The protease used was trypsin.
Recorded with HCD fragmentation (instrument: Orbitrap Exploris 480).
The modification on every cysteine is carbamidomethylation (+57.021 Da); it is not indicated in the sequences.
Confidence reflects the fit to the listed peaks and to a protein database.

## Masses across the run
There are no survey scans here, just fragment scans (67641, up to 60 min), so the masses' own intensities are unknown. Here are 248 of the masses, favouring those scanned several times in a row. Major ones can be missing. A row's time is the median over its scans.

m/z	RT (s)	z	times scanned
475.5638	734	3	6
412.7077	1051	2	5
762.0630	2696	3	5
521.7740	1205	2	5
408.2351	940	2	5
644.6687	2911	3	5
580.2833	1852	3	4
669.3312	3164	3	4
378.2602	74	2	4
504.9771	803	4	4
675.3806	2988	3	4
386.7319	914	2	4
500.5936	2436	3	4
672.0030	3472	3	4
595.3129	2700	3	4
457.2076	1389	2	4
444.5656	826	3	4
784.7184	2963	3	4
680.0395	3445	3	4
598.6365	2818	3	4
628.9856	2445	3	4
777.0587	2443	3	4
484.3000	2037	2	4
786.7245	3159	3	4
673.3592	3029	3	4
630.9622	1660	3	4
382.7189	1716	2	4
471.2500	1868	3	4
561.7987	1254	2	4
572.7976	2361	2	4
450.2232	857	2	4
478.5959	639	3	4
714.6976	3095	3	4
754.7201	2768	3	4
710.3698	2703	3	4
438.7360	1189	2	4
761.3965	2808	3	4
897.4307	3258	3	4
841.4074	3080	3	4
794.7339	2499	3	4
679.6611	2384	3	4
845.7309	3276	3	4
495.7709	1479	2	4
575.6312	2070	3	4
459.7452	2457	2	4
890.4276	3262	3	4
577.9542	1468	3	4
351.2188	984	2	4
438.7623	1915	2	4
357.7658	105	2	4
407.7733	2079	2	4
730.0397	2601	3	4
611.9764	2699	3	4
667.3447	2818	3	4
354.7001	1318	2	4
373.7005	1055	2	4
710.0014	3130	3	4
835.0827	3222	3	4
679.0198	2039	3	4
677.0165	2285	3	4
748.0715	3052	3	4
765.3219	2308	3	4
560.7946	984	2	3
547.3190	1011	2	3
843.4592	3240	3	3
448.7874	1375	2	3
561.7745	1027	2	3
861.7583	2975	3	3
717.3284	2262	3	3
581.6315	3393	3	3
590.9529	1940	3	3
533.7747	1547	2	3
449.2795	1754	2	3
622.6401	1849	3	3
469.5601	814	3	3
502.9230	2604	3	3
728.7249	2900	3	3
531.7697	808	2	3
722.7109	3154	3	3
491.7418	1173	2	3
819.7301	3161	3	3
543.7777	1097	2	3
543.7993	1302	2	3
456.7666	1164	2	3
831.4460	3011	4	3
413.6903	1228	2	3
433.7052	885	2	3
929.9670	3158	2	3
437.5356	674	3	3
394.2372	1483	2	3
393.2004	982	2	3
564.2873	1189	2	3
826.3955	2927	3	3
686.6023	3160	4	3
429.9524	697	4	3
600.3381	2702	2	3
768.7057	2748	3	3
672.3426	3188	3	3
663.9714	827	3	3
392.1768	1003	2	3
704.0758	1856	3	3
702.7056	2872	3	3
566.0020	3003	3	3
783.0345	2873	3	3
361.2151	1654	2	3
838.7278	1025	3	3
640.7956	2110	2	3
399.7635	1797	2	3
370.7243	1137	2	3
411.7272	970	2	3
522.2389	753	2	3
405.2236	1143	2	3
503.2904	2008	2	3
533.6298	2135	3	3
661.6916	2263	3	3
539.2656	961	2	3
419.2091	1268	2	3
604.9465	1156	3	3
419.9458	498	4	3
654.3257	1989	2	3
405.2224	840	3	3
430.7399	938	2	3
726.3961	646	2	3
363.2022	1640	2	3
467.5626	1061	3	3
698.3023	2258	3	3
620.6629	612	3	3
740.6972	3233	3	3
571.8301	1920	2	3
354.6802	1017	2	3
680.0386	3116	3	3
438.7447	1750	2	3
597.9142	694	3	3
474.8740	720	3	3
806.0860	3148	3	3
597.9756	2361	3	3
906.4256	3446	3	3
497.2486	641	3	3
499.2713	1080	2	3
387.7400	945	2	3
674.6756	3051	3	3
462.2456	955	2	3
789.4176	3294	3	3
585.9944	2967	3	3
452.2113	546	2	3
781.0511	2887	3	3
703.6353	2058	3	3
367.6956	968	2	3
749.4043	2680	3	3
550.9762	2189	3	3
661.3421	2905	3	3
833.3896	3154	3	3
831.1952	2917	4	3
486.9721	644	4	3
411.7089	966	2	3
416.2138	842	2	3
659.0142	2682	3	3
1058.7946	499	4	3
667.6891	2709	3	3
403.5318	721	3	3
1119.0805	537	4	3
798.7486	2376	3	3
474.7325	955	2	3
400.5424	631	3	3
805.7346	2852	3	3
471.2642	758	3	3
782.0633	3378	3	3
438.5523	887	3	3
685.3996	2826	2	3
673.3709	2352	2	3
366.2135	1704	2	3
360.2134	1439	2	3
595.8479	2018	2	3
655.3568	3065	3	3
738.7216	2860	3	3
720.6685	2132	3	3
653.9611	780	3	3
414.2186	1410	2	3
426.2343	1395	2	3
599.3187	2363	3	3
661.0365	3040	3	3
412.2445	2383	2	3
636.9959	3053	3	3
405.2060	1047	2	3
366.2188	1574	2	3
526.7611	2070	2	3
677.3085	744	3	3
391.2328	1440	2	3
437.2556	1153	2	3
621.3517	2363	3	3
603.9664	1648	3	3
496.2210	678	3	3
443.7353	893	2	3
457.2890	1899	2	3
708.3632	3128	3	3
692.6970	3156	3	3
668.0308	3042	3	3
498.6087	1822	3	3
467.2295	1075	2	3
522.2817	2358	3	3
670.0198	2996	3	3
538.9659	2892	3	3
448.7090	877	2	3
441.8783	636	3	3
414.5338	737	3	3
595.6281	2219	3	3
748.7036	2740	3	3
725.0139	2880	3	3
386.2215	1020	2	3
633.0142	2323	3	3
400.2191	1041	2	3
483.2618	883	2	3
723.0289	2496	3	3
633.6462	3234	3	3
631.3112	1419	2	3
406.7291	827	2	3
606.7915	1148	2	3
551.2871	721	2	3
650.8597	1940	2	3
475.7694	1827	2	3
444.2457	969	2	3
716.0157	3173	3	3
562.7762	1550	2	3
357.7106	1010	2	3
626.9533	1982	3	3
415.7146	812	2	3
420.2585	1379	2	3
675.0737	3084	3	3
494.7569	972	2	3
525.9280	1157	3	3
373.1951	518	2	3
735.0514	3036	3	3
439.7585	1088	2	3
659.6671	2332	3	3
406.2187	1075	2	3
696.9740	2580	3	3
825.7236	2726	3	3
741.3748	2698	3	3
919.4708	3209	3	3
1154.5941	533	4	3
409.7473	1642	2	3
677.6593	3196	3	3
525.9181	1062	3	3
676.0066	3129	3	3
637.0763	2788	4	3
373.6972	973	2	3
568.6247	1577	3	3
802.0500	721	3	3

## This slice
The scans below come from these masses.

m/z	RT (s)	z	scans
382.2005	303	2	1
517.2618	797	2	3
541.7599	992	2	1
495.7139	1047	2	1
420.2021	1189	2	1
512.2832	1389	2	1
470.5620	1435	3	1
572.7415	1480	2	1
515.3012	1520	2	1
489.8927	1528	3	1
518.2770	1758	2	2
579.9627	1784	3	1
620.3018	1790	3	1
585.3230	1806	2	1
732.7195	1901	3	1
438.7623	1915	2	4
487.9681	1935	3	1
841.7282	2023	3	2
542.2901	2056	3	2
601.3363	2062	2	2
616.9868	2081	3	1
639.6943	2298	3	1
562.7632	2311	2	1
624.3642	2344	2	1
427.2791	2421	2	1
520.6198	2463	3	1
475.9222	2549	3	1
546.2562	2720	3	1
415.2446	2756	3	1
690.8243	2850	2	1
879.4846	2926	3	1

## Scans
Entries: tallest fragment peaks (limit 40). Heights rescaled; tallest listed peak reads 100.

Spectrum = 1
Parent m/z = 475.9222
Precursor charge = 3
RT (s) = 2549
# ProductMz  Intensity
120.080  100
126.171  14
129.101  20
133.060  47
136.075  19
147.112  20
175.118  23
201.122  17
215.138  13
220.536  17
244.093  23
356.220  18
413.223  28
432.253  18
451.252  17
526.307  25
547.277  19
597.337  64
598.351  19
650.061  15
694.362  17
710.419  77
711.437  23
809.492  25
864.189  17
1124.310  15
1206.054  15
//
Peak annotations: 710.419: y6; 597.337: y5; 413.223: y3; 809.492: y7; 526.307: y4; 244.093: b2; 175.118: y1
Rank 1: DQELMVLALTHR 0.99

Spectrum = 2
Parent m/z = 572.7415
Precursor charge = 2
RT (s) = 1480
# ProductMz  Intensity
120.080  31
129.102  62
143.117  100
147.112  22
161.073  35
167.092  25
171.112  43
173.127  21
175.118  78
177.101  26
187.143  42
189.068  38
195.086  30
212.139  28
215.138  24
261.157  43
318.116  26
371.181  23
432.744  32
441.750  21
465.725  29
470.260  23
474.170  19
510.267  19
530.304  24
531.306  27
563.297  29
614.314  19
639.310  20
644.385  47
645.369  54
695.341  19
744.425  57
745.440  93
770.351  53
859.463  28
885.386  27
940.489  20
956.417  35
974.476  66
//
Peak annotations: 175.118: y1; 770.351: y6; 189.068: b2; 956.417: y8; 161.073: a2; 885.386: y7; 639.310: y5; 510.267: y4
Rank 1: GMADMETAYR 0.99

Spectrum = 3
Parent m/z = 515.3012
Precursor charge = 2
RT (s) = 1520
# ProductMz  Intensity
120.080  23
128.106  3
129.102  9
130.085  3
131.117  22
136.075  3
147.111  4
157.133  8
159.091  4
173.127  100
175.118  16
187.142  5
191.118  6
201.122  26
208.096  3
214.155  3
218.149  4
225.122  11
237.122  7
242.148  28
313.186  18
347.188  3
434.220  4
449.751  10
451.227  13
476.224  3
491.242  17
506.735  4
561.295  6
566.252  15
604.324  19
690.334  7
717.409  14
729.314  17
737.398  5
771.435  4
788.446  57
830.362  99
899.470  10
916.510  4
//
Peak annotations: 788.446: y8; 242.148: b2; 201.122: y2-NH3; 604.324: y6; 313.186: b3; 491.242: y5; 717.409: y7; 225.122: b2-NH3; 899.470: y9-NH3; 449.751: y9-H2O++; 129.102: y1-H2O; 237.122: y5-H2O++; 916.510: y9; 218.149: y2; 434.220: y4; 147.111: y1; 130.085: y1-NH3; 214.155: a2; 347.188: y3
Rank 1: LQALLGSEAK 0.99
Probable second peptide in the scan: TVTYDFER [z=2] - 175.118: y1; 451.227: y3; 566.252: y4; 729.314: y5; 830.362: y6

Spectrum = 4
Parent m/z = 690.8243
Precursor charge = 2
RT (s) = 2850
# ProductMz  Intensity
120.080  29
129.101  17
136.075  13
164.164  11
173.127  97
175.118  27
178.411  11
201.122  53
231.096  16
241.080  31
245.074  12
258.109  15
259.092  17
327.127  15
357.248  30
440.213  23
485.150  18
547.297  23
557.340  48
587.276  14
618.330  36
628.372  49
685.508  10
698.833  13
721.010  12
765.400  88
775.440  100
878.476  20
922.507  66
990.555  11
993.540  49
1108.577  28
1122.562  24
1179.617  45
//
Peak annotations: 765.400: y6; 618.330: y5; 241.080: b2-H2O; 120.080: F immonium; 175.118: y1; 1122.562: y9; 547.297: y4; 878.476: y7; 485.150: b4-H2O; 259.092: b2; 231.096: a2
Rank 1: EEEDIFASVWR 0.98

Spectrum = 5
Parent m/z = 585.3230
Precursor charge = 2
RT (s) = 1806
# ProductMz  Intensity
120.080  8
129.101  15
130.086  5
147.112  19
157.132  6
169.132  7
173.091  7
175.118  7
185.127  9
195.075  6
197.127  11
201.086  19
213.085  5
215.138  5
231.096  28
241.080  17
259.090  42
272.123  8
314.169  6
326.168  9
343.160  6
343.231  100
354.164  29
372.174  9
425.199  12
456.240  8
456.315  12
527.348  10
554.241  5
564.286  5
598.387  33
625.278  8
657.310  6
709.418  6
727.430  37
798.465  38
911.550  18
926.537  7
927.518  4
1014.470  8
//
Peak annotations: 343.231: y3; 259.090: b2; 798.465: y8; 727.430: y7; 598.387: y6; 354.164: b3-H2O; 231.096: a2; 201.086: internal-AE; 147.112: y1; 911.550: y9; 241.080: b2-H2O; 129.101: y1-H2O; 425.199: b4-H2O; 456.315: y4; 197.127: internal-PV; 527.348: y5; 372.174: b3; 185.127: internal-LA; 272.123: internal-AEA; 625.278: b6-H2O; 173.091: internal-AE-CO; 169.132: internal-PV-CO; 343.160: internal-AEAA; 157.132: internal-LA-CO; 709.418: y7-H2O; 314.169: internal-ELA; 554.241: b5-H2O; 130.086: y1-NH3
Rank 1: EELAEAAIPVK 0.99

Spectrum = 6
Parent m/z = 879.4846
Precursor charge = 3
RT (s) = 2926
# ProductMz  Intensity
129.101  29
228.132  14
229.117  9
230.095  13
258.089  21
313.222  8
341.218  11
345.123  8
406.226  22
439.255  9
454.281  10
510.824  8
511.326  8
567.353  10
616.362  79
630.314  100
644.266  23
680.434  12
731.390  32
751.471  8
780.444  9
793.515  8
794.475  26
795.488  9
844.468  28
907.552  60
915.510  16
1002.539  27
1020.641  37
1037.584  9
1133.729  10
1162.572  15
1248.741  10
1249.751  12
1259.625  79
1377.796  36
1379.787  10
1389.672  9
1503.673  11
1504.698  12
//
Peak annotations: 630.314: y12++; 616.362: y6; 1259.625: y12; 907.552: b9; 1020.641: b10; 1377.796: b13; 731.390: y7; 129.101: a2; 844.468: y8; 1002.539: y10; 794.475: b8; 644.266: internal-PCSALD; 406.226: y4; 258.089: internal-PC; 915.510: y9; 1162.572: y11; 228.132: b3; 230.095: internal-PC-CO; 1249.751: b12 M+1; 341.218: b4; 1503.673: y14; 454.281: b9++; 1133.729: b11; 1248.741: b12; 229.117: internal-EV; 439.255: internal-PEVL; 511.326: b10++ M+1; 345.123: internal-PCS; 510.824: b10++; 313.222: a4
Rank 1: GVAIKPEVLLLDEPCSALDPISTAK 0.90

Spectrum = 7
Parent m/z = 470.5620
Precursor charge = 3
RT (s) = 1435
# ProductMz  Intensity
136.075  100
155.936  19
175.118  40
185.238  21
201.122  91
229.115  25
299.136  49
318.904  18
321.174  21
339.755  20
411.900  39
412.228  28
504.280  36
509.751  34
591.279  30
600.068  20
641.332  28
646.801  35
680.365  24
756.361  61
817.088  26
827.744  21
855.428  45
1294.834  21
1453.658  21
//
Peak annotations: 136.075: Y immonium; 201.122: a2; 756.361: y6; 855.428: y7; 175.118: y1; 504.280: y4; 646.801: y10-H2O++; 509.751: y8++; 591.279: y9++; 641.332: y5; 229.115: b2; 321.174: y5++
Rank 1: VEYYVDHTIDR 0.99

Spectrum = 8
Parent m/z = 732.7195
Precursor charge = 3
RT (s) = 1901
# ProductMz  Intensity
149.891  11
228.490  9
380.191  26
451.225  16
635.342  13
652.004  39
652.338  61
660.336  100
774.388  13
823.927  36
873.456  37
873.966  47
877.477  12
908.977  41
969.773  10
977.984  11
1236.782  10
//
Peak annotations: 660.336: y11++; 652.338: y17+++ M+1; 908.977: y16++; 652.004: y17+++; 873.456: y15++; 823.927: y14++; 380.191: b3; 451.225: b4; 774.388: y13++; 877.477: b8
Rank 1: LEHAVVLDPVRQEEFTASR 0.90

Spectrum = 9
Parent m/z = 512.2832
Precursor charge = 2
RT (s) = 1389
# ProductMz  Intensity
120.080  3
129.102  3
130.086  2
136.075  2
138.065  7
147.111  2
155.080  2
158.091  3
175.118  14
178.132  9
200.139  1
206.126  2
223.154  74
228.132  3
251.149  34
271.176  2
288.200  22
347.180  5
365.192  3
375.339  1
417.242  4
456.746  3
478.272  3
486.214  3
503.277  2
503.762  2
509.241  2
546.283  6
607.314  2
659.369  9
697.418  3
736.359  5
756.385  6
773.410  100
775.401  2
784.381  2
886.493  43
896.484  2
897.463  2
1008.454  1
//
Peak annotations: 773.410: y6; 223.154: a2; 886.493: y7; 251.149: b2; 288.200: y2; 175.118: y1; 659.369: y5; 546.283: y4; 756.385: y6-NH3; 736.359: b6; 347.180: b3-H2O; 417.242: y3; 365.192: b3; 486.214: internal-NIEE; 158.091: y1-NH3; 478.272: b4; 228.132: internal-IN; 503.277: precursor-H2O++; 607.314: b5; 271.176: y2-NH3; 503.762: precursor-NH3++; 200.139: internal-IN-CO
Rank 1: HINIEEIR 0.99

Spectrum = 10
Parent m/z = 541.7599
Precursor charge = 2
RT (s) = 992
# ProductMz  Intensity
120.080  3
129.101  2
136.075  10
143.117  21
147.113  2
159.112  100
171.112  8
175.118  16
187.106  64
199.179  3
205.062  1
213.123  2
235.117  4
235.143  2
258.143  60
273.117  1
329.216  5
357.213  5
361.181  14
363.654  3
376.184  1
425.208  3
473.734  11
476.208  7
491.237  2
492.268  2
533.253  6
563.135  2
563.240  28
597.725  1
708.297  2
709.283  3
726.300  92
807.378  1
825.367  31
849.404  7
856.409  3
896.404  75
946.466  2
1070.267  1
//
Peak annotations: 159.112: a2; 726.300: y6; 896.404: y8; 187.106: b2; 258.143: b3; 825.367: y7; 563.240: y5; 143.117: internal-VA-CO; 175.118: y1; 361.181: y3; 136.075: Y immonium; 171.112: internal-VA; 476.208: y4; 329.216: a4; 357.213: b4; 363.654: y6++; 273.117: y2-NH3
Rank 1: SVAVYSDADR 0.99

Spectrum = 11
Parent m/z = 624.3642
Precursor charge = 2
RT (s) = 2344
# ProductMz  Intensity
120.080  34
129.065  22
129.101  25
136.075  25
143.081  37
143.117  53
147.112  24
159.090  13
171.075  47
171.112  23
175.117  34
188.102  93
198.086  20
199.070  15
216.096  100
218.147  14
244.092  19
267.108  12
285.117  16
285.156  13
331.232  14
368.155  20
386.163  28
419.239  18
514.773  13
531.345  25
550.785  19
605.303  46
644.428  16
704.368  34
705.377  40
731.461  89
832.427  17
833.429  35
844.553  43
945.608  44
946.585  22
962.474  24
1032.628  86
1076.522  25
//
Peak annotations: 216.096: b2; 188.102: a2; 731.461: y7; 1032.628: y10; 945.608: y9; 844.553: y8; 386.163: b4-H2O; 531.345: y5; 129.101: y1-H2O; 147.112: y1; 198.086: b2-H2O; 644.428: y6; 285.117: b3-H2O; 199.070: b2-NH3; 331.232: y3; 218.147: y2
Rank 1: NTSTISISLLAK 0.99

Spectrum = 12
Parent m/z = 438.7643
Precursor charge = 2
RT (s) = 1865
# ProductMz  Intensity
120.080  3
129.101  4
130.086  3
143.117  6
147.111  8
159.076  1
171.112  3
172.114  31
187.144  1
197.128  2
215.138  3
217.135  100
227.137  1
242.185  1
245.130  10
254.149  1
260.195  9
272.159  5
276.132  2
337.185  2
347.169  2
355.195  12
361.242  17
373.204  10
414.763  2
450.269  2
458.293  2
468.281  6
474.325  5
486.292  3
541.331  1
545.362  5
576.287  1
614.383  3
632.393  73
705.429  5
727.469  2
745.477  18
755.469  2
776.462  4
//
Peak annotations: 217.135: a2; 632.393: y6; 745.477: y7; 361.242: y3; 373.204: internal-SAIT; 245.130: b2; 260.195: y2; 147.111: y1; 272.159: internal-ISA; 545.362: y5; 474.325: y4; 129.101: y1-H2O; 130.086: y1-NH3; 215.138: internal-IT; 614.383: y6-H2O; 727.469: y7-H2O; 197.128: internal-IT-H2O; 254.149: internal-ISA-H2O; 187.144: internal-IT-CO; 159.076: internal-SA; 242.185: y2-H2O
Rank 1: MISAITLK 0.99

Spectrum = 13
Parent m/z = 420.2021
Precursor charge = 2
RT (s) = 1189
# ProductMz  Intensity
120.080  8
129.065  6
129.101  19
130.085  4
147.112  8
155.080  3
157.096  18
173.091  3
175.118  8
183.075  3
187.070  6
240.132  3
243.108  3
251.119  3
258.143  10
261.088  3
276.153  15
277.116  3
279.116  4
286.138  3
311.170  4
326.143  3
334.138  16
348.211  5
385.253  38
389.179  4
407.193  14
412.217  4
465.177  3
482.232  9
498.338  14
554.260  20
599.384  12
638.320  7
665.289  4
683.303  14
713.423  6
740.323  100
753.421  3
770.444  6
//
Peak annotations: 740.323: y6; 554.260: y4; 129.101: a2; 157.096: b2; 334.138: internal-GEF; 276.153: y2; 683.303: y5; 407.193: y3; 258.143: a3; 147.112: y1; 120.080: F immonium; 187.070: internal-GE; 665.289: y5-H2O; 130.085: y1-NH3; 279.116: internal-FM; 389.179: y3-H2O; 277.116: internal-EF; 251.119: internal-FM-CO; 286.138: b3; 261.088: internal-ME; 465.177: internal-GEFM
Rank 1: VGEFMEK 0.99

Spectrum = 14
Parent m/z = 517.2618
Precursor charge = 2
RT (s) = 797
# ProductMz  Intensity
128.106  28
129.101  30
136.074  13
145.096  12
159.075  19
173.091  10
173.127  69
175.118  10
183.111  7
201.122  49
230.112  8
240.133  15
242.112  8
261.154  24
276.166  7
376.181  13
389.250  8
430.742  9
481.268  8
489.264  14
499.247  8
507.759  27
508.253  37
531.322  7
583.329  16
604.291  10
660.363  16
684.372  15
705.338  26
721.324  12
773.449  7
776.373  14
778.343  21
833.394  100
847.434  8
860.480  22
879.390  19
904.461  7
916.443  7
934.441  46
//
Peak annotations: 833.394: y8; 173.127: a2; 201.122: b2; 934.441: y9; 508.253: precursor-H2O++; 129.101: y1-H2O; 705.338: y6; 261.154: y2; 159.075: internal-TG; 240.133: b3-H2O; 776.373: y7; 489.264: y4; 376.181: y3; 145.096: internal-AT-CO; 604.291: y5; 173.091: internal-AT; 230.112: internal-TGA; 183.111: b2-H2O
Rank 1: VTGATDLDNK 0.99

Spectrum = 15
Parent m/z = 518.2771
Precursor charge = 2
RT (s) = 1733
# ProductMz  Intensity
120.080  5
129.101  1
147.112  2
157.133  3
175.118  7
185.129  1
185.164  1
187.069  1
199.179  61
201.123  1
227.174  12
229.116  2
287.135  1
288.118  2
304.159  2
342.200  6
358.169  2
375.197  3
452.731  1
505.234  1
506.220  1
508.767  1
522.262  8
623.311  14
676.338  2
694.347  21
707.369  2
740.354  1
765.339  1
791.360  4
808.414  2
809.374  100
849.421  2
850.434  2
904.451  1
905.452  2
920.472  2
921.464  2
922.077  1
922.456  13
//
Peak annotations: 809.374: y7; 199.179: a2; 694.347: y6; 623.311: y5; 922.456: y8; 227.174: b2; 522.262: y4; 175.118: y1; 342.200: b3; 120.080: F immonium; 791.360: y7-H2O; 375.197: y3; 288.118: internal-DAT; 229.116: internal-ID; 304.159: y2; 358.169: y3-NH3; 676.338: y6-H2O; 505.234: y4-NH3; 452.731: y8-H2O++; 904.451: y8-H2O; 287.135: y2-NH3; 187.069: internal-DA; 201.123: internal-ID-CO
Rank 1: LIDATFAER 0.99

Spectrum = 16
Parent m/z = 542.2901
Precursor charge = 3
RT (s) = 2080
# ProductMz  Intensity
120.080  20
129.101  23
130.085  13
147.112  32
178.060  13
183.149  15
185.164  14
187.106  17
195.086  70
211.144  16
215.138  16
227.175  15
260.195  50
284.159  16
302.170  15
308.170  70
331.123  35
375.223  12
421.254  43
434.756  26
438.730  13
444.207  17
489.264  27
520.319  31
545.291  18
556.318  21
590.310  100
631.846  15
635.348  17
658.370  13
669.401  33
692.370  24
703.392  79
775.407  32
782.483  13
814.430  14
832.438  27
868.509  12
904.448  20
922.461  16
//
Peak annotations: 590.310: y5; 703.392: y6; 308.170: b3; 195.086: b2; 260.195: y2; 421.254: b4; 331.123: internal-TND; 147.112: y1; 775.407: b8-H2O; 520.319: b5; 832.438: y7; 489.264: y4; 692.370: b7; 129.101: y1-H2O; 904.448: b9-H2O; 635.348: b6; 444.207: internal-LTND; 922.461: b9; 215.138: internal-LT; 227.175: internal-II; 814.430: y7-H2O; 130.085: y1-NH3; 375.223: y3
Rank 1: GHIIVDGTELTNDLK 0.99

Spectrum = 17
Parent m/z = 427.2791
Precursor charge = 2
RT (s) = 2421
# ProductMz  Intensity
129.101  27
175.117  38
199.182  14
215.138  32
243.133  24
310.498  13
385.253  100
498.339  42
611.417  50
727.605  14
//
Peak annotations: 385.253: y3; 611.417: y5; 498.339: y4; 175.117: y1; 215.138: a2; 243.133: b2
Rank 1: ELLLPLR 0.90

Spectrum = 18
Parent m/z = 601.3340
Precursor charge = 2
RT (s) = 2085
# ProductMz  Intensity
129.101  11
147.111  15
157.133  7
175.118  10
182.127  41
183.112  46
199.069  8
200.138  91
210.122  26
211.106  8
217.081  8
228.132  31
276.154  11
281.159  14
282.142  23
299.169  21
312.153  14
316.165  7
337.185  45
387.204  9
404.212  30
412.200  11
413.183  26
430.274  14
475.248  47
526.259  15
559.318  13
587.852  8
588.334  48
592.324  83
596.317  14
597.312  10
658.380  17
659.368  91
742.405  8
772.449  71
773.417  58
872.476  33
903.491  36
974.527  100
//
Peak annotations: 974.527: y10; 659.368: y7; 200.138: a2; 592.324: precursor-H2O++; 772.449: y8; 588.334: y6; 475.248: y5; 903.491: y9; 228.132: b2; 404.212: y4; 413.183: b4-NH3; 210.122: b2-H2O; 282.142: b3-NH3; 299.169: b3; 147.111: y1; 281.159: b3-H2O; 596.317: b6-H2O; 129.101: y1-H2O; 412.200: b4-H2O; 276.154: y2; 387.204: internal-AMLA; 211.106: b2-NH3; 316.165: internal-AML
Rank 1: QVAMLAIAGAEK 0.99

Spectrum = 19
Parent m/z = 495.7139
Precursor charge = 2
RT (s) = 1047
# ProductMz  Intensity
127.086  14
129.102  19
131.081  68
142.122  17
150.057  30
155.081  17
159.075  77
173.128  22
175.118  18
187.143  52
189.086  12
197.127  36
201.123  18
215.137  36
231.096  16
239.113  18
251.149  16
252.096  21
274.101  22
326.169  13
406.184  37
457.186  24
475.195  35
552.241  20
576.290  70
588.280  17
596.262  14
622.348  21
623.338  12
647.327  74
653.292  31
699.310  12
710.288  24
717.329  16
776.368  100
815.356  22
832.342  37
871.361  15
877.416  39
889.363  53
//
Peak annotations: 159.075: b2; 131.081: a2; 889.363: y8; 832.342: y7; 475.195: y4; 653.292: b6; 150.057: y1; 457.186: y4-H2O; 274.101: b3; 588.280: y5; 717.329: y6; 871.361: y8-H2O; 699.310: y6-H2O
Rank 1: TGDEIHTSM 0.99

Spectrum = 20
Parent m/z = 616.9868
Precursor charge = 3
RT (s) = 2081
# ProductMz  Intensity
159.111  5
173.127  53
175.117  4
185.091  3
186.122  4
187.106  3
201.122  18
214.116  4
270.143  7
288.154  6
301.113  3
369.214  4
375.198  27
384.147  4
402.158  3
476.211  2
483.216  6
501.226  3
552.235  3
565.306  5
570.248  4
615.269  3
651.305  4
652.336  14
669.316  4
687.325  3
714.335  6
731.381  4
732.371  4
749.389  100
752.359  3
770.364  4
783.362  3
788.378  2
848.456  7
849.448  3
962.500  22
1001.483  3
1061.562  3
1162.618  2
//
Peak annotations: 749.389: y6; 173.127: a2; 375.198: y6++; 962.500: y8; 201.122: b2; 652.336: y5; 270.143: b3-H2O; 848.456: y7; 288.154: b3; 565.306: y4; 159.111: internal-SV-CO; 175.117: y1; 770.364: b8-H2O; 369.214: b4-H2O; 669.316: b7-H2O; 186.122: internal-VN-CO; 214.116: internal-VN; 731.381: y6-H2O; 301.113: internal-N[Deamidated]GQ; 402.158: internal-N[Deamidated]GQT; 185.091: internal-PS; 1001.483: b10; 1061.562: y9; 187.106: internal-SV; 687.325: b7; 788.378: b8; 1162.618: y10; 476.211: internal-PSYQ
Rank 1: SISVN[Deamidated]GQTVNVPSYQVR 0.90; alternatively SISVNGQ[Deamidated]TVNVPSYQVR 0.05
Same sequence; the site is what is uncertain.

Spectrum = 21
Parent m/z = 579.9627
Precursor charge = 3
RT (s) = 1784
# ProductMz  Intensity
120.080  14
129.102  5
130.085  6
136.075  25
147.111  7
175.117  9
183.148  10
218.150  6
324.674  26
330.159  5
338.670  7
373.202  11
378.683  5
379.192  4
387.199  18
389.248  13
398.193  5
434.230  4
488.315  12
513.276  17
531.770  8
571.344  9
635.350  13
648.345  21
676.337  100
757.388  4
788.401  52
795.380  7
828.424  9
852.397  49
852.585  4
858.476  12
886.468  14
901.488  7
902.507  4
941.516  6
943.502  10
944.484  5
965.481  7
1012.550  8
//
Peak annotations: 676.337: b5; 788.401: y7-CH4SO; 852.397: y7; 136.075: Y immonium; 648.345: a5; 387.199: b6++; 513.276: b4; 886.468: b7; 389.248: y3; 635.350: y5; 488.315: y4; 858.476: a7; 943.502: b8; 175.117: y1; 531.770: y9++; 901.488: y8-CH4SO; 965.481: y8; 338.670: b5++; 795.380: y6; 378.683: b6-NH3++; 330.159: b5-NH3++; 398.193: y6++
Rank 1: IRENYPIGCM[Oxidation]VTLR 0.99

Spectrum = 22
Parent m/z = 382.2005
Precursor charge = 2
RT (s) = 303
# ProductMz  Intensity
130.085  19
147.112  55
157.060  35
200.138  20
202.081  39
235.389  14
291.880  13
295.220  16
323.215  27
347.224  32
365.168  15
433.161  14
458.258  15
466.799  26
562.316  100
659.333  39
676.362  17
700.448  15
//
Peak annotations: 562.316: y5; 147.112: y1; 659.333: y6-NH3; 202.081: b2; 130.085: y1-NH3; 676.362: y6; 458.258: y4-NH3
Rank 1: SNSTLNK 0.85

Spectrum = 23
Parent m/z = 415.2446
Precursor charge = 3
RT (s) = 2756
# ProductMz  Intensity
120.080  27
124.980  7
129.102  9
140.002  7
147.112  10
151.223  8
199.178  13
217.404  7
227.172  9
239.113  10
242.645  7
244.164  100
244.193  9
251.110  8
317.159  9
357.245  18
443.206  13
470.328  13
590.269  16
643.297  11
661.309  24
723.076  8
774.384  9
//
Peak annotations: 244.164: y2; 120.080: F immonium; 661.309: b6; 357.245: y3; 590.269: b5; 199.178: internal-LI-CO; 470.328: y4; 443.206: b4; 643.297: b6-H2O; 239.113: b2; 147.112: y1; 227.172: internal-LI; 129.102: y1-H2O; 774.384: b7
Rank 1: THGFFALIIPK 0.99

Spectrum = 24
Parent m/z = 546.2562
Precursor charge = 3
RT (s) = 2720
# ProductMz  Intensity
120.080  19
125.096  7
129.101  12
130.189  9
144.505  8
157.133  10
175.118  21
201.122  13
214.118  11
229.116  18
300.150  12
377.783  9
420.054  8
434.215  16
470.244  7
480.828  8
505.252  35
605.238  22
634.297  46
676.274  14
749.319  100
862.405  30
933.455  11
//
Peak annotations: 749.319: y6; 634.297: y5; 505.252: y4; 862.405: y7; 605.238: b5; 175.118: y1; 229.116: internal-EV; 434.215: y3; 201.122: internal-EV-CO; 933.455: y8; 214.118: b2
Rank 1: VNMMEVAIDEACVR 0.99

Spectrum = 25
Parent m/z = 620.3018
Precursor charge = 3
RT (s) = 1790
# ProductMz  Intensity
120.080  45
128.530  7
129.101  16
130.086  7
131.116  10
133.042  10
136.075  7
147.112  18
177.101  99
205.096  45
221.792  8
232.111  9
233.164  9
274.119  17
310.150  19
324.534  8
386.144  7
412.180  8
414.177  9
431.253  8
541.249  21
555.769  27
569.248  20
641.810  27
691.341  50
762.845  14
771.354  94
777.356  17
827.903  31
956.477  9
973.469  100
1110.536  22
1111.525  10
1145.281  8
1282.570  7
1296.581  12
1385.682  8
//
Peak annotations: 973.469: y9; 177.101: a2; 771.354: y14++; 691.341: y13++; 120.080: F immonium; 205.096: b2; 827.903: y15++; 641.810: y12++; 555.769: y10++; 1110.536: y10; 310.150: internal-TAH; 147.112: y1; 777.356: y7; 274.119: internal-IC; 129.101: y1-H2O; 762.845: y14-NH3++; 133.042: C(cam) immonium; 414.177: internal-PVGC; 431.253: y4; 130.086: y1-NH3
Rank 1: GFICVTAHPVGCEANVK 0.99

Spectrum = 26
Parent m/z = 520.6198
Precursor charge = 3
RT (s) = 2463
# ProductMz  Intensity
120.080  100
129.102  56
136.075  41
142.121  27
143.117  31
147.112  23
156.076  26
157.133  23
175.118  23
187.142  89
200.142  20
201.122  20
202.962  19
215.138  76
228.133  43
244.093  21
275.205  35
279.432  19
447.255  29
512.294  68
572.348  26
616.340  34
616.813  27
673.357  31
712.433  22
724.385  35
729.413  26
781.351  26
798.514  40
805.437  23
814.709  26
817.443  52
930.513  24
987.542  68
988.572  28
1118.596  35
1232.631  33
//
Peak annotations: 187.142: a2; 215.138: b2; 987.542: y10; 129.102: y1-H2O; 817.443: y8; 228.133: internal-GLG; 1118.596: y11; 275.205: y2; 1232.631: y12; 673.357: y13++; 447.255: y4; 616.813: y12++; 930.513: y9; 147.112: y1
Rank 1: ITLNMGLGEAIGDKK 0.90

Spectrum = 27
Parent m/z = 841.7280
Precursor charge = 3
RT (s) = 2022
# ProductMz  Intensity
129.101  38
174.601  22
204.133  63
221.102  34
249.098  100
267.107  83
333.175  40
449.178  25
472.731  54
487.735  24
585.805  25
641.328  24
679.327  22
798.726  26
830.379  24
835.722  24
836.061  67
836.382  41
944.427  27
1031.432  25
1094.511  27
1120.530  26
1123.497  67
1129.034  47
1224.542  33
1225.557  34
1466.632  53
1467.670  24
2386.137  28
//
Peak annotations: 249.098: b2-H2O; 267.107: b2; 836.061: precursor-H2O+++ M+1; 204.133: y2; 472.731: b8++; 1466.632: y13; 1129.034: y20++; 333.175: y3; 129.101: y1-H2O; 1224.542: y11; 1120.530: y20-NH3++; 449.178: b4-H2O; 835.722: precursor-H2O+++
Rank 1: EHAELLNHINQTGN[Deamidated]FNDEIEGK 0.50; alternatively EHAELLNHINQTGNFN[Deamidated]DEIEGK 0.35
Same sequence; the site is what is uncertain.

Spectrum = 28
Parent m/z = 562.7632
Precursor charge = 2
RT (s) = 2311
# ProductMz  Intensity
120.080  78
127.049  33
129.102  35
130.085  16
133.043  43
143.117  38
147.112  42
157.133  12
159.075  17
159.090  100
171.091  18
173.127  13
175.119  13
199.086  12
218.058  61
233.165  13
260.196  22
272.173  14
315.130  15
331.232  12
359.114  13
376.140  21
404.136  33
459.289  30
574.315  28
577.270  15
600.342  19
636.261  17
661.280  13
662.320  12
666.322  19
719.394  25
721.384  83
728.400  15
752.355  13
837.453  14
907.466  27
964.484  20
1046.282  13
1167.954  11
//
Peak annotations: 159.090: W immonium; 721.384: y7; 120.080: F immonium; 218.058: b2; 133.043: a1; 147.112: y1; 129.102: y1-H2O; 404.136: b3; 459.289: y5; 574.315: y6; 907.466: y8; 260.196: y2; 376.140: a3; 964.484: y9; 130.085: y1-NH3; 315.130: internal-DGAA; 331.232: y3
Rank 1: CGWFDGAALK 0.99

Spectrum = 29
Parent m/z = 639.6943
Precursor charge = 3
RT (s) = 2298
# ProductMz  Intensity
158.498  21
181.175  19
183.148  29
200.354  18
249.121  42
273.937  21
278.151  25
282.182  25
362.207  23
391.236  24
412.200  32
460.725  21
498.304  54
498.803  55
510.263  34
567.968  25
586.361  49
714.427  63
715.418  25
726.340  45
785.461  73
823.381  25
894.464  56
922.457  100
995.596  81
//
Peak annotations: 922.457: b8; 995.596: y9; 785.461: y7; 714.427: y6; 894.464: a8; 498.803: y9++ M+1; 498.304: y9++; 586.361: y5; 726.340: b6; 510.263: b9++; 412.200: b7++; 823.381: b7; 282.182: internal-PLA
Rank 1: VPERDEPVPLAQGLLQR 0.90

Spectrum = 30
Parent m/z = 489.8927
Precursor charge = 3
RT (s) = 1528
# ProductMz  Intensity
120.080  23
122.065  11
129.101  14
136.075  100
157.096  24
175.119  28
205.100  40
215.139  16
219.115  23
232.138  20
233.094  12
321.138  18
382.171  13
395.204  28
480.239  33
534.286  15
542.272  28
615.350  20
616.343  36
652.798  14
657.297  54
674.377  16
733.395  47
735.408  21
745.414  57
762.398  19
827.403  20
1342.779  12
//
Peak annotations: 136.075: Y immonium; 657.297: y5; 395.204: y3; 175.119: y1; 542.272: y4; 120.080: F immonium; 232.138: y2; 827.403: y7; 321.138: b5++; 652.798: y11++
Rank 1: YPNHEAVDFYGR 0.99

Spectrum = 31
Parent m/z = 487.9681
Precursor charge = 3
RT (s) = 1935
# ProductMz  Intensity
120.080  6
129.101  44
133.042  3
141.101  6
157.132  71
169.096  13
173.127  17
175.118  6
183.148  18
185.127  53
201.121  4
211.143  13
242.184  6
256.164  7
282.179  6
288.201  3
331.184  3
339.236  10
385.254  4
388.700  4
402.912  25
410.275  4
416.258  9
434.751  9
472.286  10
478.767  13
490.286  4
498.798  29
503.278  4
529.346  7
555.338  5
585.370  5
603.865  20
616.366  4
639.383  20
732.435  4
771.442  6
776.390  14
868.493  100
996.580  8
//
Peak annotations: 868.493: y8; 157.132: a2; 185.127: b2; 498.798: y9++; 402.912: y11+++; 639.383: y12++; 603.865: y11++; 183.148: internal-PI-CO; 169.096: internal-AP; 211.143: internal-PI; 339.236: internal-PIK; 416.258: y3; 434.751: y8++; 996.580: y9; 256.164: b3; 529.346: y4; 175.118: y1; 242.184: internal-IK; 771.442: y7; 141.101: internal-AP-CO; 282.179: internal-LAP; 555.338: y10++; 490.286: y9-NH3++; 410.275: internal-APIK; 288.201: y2
Rank 1: ALAPIKPGNALQLR 0.99

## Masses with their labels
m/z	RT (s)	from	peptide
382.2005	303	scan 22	SNSTLNK
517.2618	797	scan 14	VTGATDLDNK
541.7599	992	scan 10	SVAVYSDADR
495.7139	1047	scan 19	TGDEIHTSM
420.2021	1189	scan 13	VGEFMEK
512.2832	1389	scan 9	HINIEEIR
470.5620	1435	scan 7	VEYYVDHTIDR
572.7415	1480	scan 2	GMADMETAYR
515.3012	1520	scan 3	LQALLGSEAK
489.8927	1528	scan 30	YPNHEAVDFYGR
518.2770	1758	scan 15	LIDATFAER
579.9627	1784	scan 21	IRENYPIGCM[Oxidation]VTLR
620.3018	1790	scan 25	GFICVTAHPVGCEANVK
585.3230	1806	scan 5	EELAEAAIPVK
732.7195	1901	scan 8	LEHAVVLDPVRQEEFTASR
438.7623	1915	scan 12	MISAITLK
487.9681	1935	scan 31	ALAPIKPGNALQLR
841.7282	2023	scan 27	EHAELLNHINQTGN[Deamidated]FNDEIEGK (site uncertain)
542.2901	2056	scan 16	GHIIVDGTELTNDLK
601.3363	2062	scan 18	QVAMLAIAGAEK
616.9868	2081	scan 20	SISVN[Deamidated]GQTVNVPSYQVR (site uncertain)
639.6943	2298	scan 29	VPERDEPVPLAQGLLQR
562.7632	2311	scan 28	CGWFDGAALK
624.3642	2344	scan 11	NTSTISISLLAK
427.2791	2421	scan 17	ELLLPLR
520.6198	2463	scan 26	ITLNMGLGEAIGDKK
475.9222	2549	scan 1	DQELMVLALTHR
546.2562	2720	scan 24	VNMMEVAIDEACVR
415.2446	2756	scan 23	THGFFALIIPK
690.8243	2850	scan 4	EEEDIFASVWR
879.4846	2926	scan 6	GVAIKPEVLLLDEPCSALDPISTAK